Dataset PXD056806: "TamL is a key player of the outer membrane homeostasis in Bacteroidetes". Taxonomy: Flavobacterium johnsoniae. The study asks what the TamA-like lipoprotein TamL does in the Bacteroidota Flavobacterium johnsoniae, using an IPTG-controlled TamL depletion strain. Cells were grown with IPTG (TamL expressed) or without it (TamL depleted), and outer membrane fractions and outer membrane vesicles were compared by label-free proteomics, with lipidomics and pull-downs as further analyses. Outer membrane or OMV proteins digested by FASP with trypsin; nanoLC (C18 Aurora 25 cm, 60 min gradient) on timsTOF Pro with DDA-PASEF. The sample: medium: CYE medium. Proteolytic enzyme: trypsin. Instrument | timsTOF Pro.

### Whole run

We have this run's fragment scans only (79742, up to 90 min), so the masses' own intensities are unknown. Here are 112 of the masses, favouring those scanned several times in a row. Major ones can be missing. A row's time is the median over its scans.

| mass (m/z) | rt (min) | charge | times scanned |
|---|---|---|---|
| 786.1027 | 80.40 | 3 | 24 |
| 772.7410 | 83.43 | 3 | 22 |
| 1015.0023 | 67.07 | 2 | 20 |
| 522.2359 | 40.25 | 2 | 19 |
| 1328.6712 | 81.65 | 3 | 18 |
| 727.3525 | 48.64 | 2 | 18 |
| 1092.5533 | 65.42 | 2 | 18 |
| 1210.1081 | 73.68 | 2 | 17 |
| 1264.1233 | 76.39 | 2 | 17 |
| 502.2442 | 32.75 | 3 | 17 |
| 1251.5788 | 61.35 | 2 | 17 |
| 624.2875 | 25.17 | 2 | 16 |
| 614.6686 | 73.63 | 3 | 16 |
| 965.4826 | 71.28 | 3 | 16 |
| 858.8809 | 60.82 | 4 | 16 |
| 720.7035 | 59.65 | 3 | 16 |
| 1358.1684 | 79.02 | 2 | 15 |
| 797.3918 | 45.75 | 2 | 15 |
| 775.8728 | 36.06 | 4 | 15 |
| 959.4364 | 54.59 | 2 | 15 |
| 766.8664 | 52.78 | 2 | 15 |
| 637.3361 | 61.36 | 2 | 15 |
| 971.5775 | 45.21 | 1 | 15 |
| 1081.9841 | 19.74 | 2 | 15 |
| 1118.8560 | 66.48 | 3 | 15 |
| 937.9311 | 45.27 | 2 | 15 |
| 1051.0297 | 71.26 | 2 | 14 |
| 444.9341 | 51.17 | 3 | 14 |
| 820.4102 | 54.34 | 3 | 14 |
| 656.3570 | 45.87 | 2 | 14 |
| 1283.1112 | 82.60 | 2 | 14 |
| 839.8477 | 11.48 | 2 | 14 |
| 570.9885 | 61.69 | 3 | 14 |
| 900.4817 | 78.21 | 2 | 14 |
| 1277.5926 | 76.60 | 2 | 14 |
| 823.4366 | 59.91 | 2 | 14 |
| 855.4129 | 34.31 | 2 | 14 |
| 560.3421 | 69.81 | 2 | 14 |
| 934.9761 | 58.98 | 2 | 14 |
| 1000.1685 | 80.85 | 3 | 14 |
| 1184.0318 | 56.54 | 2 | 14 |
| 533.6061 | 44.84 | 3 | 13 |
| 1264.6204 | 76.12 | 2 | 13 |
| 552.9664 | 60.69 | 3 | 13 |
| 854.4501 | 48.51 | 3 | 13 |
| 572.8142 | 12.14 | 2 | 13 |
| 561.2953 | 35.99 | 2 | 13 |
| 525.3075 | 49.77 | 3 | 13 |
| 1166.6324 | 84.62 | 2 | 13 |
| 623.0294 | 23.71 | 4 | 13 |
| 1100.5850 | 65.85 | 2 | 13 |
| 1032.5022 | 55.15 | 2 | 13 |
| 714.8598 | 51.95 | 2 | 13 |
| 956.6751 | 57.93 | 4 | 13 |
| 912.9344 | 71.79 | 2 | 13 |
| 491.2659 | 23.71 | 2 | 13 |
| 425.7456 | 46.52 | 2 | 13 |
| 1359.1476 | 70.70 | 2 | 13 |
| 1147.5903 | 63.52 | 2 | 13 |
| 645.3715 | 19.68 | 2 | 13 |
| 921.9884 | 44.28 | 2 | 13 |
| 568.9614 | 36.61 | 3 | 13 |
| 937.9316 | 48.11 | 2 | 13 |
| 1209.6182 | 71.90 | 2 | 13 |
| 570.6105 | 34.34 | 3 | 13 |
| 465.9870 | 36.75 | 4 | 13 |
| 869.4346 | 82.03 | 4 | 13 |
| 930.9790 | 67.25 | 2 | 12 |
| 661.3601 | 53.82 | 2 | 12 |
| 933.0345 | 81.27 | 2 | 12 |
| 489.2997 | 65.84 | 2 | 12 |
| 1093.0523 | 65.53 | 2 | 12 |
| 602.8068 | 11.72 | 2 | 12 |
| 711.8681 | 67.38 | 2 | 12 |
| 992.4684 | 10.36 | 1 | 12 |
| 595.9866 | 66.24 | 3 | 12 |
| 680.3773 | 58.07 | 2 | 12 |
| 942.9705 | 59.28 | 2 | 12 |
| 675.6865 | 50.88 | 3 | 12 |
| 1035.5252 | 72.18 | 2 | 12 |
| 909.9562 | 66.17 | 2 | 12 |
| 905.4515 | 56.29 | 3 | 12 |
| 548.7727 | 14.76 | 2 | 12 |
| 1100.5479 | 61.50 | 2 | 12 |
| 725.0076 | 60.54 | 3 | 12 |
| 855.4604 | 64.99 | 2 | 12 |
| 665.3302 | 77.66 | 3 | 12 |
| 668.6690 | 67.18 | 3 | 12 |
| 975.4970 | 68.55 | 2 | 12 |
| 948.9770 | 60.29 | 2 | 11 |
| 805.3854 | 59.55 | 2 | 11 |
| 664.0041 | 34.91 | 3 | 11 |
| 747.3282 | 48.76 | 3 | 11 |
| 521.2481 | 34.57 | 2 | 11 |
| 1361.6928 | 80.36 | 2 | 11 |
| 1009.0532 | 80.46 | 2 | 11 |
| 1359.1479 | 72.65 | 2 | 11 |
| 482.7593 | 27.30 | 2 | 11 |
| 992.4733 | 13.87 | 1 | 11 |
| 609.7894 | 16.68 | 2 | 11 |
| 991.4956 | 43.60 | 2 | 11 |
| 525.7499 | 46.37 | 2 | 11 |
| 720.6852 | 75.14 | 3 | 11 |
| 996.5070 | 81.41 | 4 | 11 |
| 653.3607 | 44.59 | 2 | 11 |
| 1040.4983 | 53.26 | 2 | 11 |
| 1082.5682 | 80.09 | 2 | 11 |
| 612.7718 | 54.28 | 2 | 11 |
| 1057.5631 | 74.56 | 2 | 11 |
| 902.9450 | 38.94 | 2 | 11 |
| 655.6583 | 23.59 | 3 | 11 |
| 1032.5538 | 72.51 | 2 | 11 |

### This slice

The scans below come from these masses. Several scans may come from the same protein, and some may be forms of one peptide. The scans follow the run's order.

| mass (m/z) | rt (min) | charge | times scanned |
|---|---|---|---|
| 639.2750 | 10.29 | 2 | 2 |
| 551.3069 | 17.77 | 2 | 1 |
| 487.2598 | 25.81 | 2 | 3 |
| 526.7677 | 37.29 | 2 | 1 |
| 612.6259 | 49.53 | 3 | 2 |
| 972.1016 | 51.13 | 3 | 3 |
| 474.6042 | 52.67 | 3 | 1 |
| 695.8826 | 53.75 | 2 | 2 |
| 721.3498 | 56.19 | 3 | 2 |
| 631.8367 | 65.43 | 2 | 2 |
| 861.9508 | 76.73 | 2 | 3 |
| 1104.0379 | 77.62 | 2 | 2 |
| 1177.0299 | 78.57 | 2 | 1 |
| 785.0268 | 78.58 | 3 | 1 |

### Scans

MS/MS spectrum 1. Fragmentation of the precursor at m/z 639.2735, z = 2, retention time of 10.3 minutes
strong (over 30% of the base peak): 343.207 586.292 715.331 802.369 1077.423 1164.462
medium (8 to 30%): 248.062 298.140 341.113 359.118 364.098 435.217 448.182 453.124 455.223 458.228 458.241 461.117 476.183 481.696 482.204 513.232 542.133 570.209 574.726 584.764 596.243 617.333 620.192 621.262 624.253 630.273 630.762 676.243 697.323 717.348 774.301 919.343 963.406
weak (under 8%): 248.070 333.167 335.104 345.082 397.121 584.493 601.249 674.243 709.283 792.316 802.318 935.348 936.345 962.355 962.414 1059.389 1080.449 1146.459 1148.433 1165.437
Call: LSDC[Carbamidomethyl]SEQDPAR (firm, 99%)
Protein: DNA gyrase subunit B (gyrB, A0A1M7C1Y7)
Peaks accounted for: 1164.462 y10, 802.369 y7, 1077.423 y9, 715.331 y6, 343.207 y3, 586.292 y5, 458.241 y4, 481.696 y8 2+, 630.273 parent-H2O 2+, 697.323 y6-H2O, 476.183 b4, 630.762 parent-NH3 2+, 298.140 b3-H2O, 448.182 a4, 248.070 internal-C[Carbamidomethyl]S, 1146.459 y10-H2O, 962.414 y8, 802.318 b7-H2O, 674.243 b6-H2O, 935.348 b8

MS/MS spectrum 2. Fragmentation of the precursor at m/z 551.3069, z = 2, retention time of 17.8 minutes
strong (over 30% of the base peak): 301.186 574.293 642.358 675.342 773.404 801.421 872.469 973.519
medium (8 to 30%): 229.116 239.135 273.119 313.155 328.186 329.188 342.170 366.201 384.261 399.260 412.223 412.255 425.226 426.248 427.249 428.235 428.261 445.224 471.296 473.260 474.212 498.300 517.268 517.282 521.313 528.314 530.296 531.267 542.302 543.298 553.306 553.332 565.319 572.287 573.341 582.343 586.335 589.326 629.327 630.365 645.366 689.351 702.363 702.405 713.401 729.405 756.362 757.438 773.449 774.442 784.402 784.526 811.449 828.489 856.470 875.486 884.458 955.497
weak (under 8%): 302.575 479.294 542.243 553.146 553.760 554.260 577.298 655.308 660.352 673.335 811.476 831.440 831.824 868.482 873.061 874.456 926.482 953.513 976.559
Call: KTVMGGGGLPGK (firm, 99%)
Protein: DNA gyrase subunit B (gyrB, A0A1M7C1Y7)
Peaks accounted for: 574.293 b6, 773.404 y9, 872.469 y10, 801.421 b9, 973.519 y11, 642.358 y8, 301.186 y3, 542.302 parent-H2O 2+, 955.497 b11, 471.296 y5, 517.282 b5, 528.314 y6, 784.402 b9-NH3, 756.362 y9-NH3

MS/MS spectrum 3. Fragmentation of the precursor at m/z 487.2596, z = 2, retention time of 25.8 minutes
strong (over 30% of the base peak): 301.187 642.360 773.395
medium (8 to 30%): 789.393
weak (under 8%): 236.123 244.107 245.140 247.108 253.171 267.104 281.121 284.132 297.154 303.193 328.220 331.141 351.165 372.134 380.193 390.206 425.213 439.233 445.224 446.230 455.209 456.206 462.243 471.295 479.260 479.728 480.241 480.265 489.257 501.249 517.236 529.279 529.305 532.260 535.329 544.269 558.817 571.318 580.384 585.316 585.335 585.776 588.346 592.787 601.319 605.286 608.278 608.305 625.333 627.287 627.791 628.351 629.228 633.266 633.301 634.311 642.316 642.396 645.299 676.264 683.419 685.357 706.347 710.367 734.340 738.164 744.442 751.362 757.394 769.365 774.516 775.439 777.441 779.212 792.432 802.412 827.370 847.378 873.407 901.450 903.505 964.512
Relative to scan 2, this peptide measures about 128.09 Da lighter. Recurring here: that scan's y3, y5, y8 and y9.
Call: TVMGGGGLPGK (firm, 99%)
Protein: DNA gyrase subunit B (gyrB, A0A1M7C1Y7)
Peaks accounted for: 773.395 y9, 301.187 y3, 642.360 y8, 585.335 y7, 471.295 y5, 625.333 y8-NH3

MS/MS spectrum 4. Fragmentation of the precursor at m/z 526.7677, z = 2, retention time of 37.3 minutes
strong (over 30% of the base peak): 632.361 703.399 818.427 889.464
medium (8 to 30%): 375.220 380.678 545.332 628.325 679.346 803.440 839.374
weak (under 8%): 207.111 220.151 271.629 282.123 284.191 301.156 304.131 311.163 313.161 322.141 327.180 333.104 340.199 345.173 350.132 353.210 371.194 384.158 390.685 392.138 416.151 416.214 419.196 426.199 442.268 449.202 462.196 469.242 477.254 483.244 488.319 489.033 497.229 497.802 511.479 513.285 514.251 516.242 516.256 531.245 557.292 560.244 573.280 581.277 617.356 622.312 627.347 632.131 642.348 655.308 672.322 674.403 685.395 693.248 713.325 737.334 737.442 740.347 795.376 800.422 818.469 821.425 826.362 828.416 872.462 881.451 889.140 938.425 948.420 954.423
Call: YADASGLLDK (firm, 99%)
Protein: DNA gyrase subunit B (gyrB, A0A1M7C1Y7)
Peaks accounted for: 818.427 y8, 703.399 y7, 632.361 y6, 889.464 y9, 545.332 y5, 375.220 y3, 207.111 a2, 350.132 b3, 685.395 y7-H2O, 800.422 y8-H2O, 322.141 a3

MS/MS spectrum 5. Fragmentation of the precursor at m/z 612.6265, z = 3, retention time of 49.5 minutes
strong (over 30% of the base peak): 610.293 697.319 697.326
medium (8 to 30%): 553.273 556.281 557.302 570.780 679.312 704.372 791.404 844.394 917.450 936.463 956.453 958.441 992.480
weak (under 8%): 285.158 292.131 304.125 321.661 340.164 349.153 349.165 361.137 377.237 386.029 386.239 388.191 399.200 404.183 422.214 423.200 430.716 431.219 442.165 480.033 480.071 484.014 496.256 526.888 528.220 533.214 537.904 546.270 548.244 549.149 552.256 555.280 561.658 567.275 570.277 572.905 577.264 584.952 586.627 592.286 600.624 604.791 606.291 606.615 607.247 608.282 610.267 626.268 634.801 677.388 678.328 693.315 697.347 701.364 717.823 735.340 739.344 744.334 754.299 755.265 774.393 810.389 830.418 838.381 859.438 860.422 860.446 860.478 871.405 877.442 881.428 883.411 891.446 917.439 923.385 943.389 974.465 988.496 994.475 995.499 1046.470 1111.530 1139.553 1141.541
Call: unassigned

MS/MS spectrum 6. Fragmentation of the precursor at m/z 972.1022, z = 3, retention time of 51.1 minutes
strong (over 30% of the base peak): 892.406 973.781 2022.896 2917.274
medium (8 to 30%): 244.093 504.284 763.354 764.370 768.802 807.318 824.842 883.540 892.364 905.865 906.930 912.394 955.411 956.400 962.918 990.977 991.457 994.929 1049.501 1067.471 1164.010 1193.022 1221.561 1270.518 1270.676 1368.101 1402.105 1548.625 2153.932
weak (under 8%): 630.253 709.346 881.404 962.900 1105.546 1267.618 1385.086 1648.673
Call: LSDC[Carbamidomethyl]SEQDPARC[Carbamidomethyl]EVYLVEGDSAGGTAK (good, 90%)
Protein: DNA gyrase subunit B (gyrB, A0A1M7C1Y7)
Peaks accounted for: 2022.896 b17, 892.406 y10, 991.457 y11, 905.865 b15 2+, 763.354 y9, 1548.625 b13, 504.284 y6, 1067.471 b18-H2O 2+, 1267.618 y13

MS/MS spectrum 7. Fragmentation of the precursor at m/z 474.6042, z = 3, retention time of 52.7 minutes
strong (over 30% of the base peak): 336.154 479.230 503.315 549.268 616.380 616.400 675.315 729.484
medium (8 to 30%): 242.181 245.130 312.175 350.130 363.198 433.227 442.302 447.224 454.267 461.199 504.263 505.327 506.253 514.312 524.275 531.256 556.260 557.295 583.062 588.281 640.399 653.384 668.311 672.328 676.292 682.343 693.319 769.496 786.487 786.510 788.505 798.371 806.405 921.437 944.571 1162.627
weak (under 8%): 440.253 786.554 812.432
Call: KYADASGLLDKLK (firm, 99%)
Protein: DNA gyrase subunit B (gyrB, A0A1M7C1Y7)
Peaks accounted for: 503.315 y4, 616.400 y5, 549.268 b5, 675.315 b7-H2O, 729.484 y6, 693.319 b7, 531.256 b5-H2O, 363.198 b3, 676.292 b7-NH3, 461.199 b4-NH3, 1162.627 b11, 786.510 y7, 769.496 y7-NH3, 944.571 y9, 806.405 b8

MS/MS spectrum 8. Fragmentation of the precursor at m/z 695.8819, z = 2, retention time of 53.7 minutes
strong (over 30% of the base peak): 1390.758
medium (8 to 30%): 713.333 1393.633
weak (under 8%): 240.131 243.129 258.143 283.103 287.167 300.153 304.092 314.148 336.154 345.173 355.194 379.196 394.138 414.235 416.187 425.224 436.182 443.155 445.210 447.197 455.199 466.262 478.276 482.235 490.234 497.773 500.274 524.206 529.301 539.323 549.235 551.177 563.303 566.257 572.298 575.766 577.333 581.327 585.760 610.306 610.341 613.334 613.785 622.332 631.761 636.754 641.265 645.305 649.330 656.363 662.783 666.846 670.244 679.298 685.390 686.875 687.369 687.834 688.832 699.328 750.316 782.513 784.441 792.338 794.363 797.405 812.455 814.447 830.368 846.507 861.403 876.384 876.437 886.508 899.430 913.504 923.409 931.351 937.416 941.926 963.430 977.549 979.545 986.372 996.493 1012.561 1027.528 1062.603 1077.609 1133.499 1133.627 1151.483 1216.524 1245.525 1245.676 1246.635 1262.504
Call: KEGVSALEVVMTK (good, 90%)
Protein: DNA gyrase subunit B (gyrB, A0A1M7C1Y7)
Peaks accounted for: 1390.758 parent, 687.369 parent-NH3 2+, 913.504 b9, 379.196 y3, 1012.561 b10, 685.390 b7, 577.333 y5, 497.773 b10-H2O 2+, 572.298 b6, 478.276 y4, 814.447 b8, 563.303 b11-H2O 2+, 414.235 b4, 287.167 a3, 977.549 y9, 240.131 b2-H2O, 797.405 b8-NH3, 1133.627 y11, 258.143 b2, 686.875 parent-H2O 2+

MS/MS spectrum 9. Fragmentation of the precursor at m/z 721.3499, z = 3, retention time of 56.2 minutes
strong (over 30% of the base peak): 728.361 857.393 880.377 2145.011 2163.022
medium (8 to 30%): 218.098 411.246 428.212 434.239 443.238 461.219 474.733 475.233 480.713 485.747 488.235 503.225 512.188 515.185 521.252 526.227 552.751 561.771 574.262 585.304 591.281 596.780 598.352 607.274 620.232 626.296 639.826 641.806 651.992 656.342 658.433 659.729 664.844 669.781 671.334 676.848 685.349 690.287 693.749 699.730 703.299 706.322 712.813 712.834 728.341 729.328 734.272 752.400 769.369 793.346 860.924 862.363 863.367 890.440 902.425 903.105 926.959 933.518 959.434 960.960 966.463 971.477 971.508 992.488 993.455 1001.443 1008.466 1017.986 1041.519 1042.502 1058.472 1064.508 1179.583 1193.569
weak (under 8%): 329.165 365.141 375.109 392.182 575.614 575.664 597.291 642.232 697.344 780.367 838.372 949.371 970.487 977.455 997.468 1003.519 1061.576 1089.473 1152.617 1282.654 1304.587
Call: KNNYSADSIQALEGMEHVR (firm, 99%)
Protein: DNA gyrase subunit B (gyrB, A0A1M7C1Y7)
Peaks accounted for: 857.393 y7, 880.377 b8, 863.367 b8-NH3, 728.341 y6, 862.363 b8-H2O, 488.235 b9-H2O 2+, 671.334 y5, 485.747 y8 2+, 1008.466 y18-H2O 2+, 596.780 b11 2+, 411.246 y3, 993.455 b9, 685.349 y12 2+, 607.274 b5, 793.346 b7, 503.225 b4-NH3, 1041.519 y9, 676.848 y12-NH3 2+, 521.252 y9 2+, 552.751 b10-NH3 2+, 769.369 y14-H2O 2+, 970.487 y8, 1282.654 y11

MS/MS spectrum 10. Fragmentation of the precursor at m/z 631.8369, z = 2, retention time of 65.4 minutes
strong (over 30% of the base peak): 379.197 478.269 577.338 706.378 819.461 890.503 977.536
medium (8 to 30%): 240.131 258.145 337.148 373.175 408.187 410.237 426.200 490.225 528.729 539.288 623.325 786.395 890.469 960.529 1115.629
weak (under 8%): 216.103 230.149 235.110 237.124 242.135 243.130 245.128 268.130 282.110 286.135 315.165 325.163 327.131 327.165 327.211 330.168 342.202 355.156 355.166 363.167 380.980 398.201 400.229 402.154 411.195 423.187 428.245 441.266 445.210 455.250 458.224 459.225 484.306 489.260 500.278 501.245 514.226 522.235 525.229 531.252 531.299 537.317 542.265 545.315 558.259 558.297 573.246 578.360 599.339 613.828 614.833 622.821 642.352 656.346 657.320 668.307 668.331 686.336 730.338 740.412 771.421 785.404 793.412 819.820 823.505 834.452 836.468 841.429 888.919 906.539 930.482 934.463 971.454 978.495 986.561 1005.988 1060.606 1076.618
Against scan 8, this peptide measures about 128.09 Da lighter. Shared peaks include that scan's y3, y4, y5 and y9. Moved by the same mass: that scan's b9 to 785.404 (b8 here).
Call: EGVSALEVVMTK (firm, 99%)
Protein: DNA gyrase subunit B (gyrB, A0A1M7C1Y7)
Peaks accounted for: 977.536 y9, 819.461 y7, 706.378 y6, 890.503 y8, 379.197 y3, 577.338 y5, 478.269 y4, 539.288 b6-H2O, 426.200 b5-H2O, 1115.629 y11-H2O, 623.325 parent-NH3 2+, 258.145 a3, 373.175 b4, 410.237 y7 2+, 355.166 b4-H2O, 668.331 b7-H2O, 785.404 b8, 230.149 y2-H2O, 622.821 parent-H2O 2+, 315.165 internal-GVSA, 459.225 internal-EVVM, 268.130 b3-H2O, 286.135 b3, 342.202 internal-LEV, 1076.618 y10, 686.336 b7

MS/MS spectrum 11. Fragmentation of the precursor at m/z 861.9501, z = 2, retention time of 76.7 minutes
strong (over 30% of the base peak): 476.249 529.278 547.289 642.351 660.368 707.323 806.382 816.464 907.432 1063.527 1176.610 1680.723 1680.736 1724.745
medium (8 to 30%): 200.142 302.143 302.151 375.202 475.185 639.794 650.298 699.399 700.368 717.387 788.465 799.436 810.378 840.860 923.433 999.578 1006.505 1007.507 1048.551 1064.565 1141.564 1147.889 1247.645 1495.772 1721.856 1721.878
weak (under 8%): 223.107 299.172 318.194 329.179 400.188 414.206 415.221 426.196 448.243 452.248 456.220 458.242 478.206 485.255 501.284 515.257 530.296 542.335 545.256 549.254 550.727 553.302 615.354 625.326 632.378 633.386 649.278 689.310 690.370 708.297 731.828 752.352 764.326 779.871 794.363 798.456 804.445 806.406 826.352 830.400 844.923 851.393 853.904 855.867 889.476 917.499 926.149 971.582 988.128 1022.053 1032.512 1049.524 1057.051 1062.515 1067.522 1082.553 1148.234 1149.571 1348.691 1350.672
Call: NIFTALGVTVGTAEDSK (firm, 99%)
Protein: DNA gyrase subunit B (gyrB, A0A1M7C1Y7)
Peaks accounted for: 1063.527 y11, 907.432 y9, 707.323 y7, 529.278 b5-H2O, 1176.610 y12, 806.382 y8, 476.249 b4, 547.289 b5, 816.464 b8, 642.351 b6-H2O, 660.368 b6, 375.202 b3, 650.298 y6, 1247.645 y13, 799.436 b8-NH3, 788.465 a8, 700.368 b7-NH3, 1495.772 y15, 1006.505 y10, 717.387 b7, 200.142 a2, 1348.691 y14, 458.242 b4-H2O, 549.254 y5, 917.499 b9, 329.179 internal-VGTA, 798.456 b8-H2O, 689.310 y7-H2O, 632.378 a6, 478.206 y4

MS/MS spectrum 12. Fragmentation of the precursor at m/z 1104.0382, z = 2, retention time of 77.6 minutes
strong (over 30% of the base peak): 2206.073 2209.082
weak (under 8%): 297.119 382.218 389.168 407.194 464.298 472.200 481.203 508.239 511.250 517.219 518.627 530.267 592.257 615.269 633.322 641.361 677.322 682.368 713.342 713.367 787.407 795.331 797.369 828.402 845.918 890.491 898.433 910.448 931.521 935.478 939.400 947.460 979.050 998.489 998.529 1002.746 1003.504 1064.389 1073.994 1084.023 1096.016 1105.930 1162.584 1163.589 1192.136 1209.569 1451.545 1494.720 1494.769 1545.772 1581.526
Call: TTEGQPVGQFYGYVTDGLFK (good, 90%)
Protein: TonB-linked outer membrane protein, SusC/RagA family (SAMN05444388_11719, A0A1M5VEM4)
Peaks accounted for: 517.219 b5, 713.342 b7, 845.918 y15 2+, 389.168 b4, 898.433 b9, 1494.720 y13, 1162.584 y10

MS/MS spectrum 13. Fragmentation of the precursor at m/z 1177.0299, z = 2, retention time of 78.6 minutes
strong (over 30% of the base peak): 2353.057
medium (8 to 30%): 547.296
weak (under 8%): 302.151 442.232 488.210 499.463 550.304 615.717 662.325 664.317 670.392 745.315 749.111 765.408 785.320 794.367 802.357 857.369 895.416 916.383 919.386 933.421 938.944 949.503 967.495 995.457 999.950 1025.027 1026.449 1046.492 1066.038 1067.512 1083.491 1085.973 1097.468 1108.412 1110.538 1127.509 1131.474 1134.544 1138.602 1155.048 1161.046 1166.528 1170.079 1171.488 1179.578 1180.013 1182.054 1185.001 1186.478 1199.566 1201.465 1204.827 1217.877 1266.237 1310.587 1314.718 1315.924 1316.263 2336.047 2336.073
Call: GLGEMNAEQLWETTMDPQFR (good, 90%)
Protein: DNA gyrase subunit B (gyrB, A0A1M7C1Y7)
Peaks accounted for: 2353.057 parent, 547.296 y4, 662.325 y5, 1310.587 y10, 995.457 y8, 488.210 b5, 933.421 y15 2+, 1026.449 b10-NH3, 785.320 b8-NH3

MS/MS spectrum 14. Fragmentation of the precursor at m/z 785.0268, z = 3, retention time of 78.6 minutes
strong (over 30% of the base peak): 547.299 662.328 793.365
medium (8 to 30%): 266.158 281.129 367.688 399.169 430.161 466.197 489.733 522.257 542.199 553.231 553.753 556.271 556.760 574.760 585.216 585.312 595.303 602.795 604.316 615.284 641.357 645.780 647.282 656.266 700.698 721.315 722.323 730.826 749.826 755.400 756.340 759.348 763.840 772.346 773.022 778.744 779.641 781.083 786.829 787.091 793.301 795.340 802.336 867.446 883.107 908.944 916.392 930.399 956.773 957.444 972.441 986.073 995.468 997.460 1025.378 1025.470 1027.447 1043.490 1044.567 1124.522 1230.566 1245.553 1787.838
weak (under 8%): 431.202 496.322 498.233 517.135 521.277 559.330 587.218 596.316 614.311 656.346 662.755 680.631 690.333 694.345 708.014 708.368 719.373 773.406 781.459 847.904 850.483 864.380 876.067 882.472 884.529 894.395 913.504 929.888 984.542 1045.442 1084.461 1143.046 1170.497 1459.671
Same neutral mass as scan 13, at another charge and at about the same time. The peaks in common include scan 13's y4, y5 and y8.
Call: GLGEMNAEQLWETTMDPQFR (good, 90%)
Protein: DNA gyrase subunit B (gyrB, A0A1M7C1Y7)
Peaks accounted for: 547.299 y4, 793.365 y6, 662.328 y5, 995.468 y8, 930.399 b9, 656.266 b7-NH3, 1124.522 y9, 802.336 b8, 553.753 y9-H2O 2+, 1043.490 b10, 1025.470 b10-H2O, 647.282 y10-NH3 2+, 498.233 y8 2+, 1459.671 b13

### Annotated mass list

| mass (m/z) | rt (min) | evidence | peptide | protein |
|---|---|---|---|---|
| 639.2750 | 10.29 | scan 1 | LSDC[Carbamidomethyl]SEQDPAR | gyrB |
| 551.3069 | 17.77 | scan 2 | KTVMGGGGLPGK | gyrB |
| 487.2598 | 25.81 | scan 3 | TVMGGGGLPGK | gyrB |
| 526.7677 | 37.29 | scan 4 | YADASGLLDK | gyrB |
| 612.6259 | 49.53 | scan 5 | not assigned | - |
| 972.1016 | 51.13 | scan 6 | LSDC[Carbamidomethyl]SEQDPARC[Carbamidomethyl]EVYLVEGDSAGGTAK | gyrB |
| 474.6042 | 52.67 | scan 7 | KYADASGLLDKLK | gyrB |
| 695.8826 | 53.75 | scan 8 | KEGVSALEVVMTK | gyrB |
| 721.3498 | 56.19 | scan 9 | KNNYSADSIQALEGMEHVR | gyrB |
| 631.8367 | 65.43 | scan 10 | EGVSALEVVMTK | gyrB |
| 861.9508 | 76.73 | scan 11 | NIFTALGVTVGTAEDSK | gyrB |
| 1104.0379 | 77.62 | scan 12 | TTEGQPVGQFYGYVTDGLFK | TonB-linked outer membrane protein, SusC/RagA family (A0A1M5VEM4) |
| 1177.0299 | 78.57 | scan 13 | GLGEMNAEQLWETTMDPQFR | gyrB |
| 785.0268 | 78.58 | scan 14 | GLGEMNAEQLWETTMDPQFR | gyrB |

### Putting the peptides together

- Scans 1, 2, 3, 4, 6, 7, 8, 9, 10, 11, 13 and 14: 11 peptides of DNA gyrase subunit B (gyrB, A0A1M7C1Y7). These scans cover residues 7-25, 89-101, 305-317, 405-443, 479-495 and 584-603 of its 646 residues.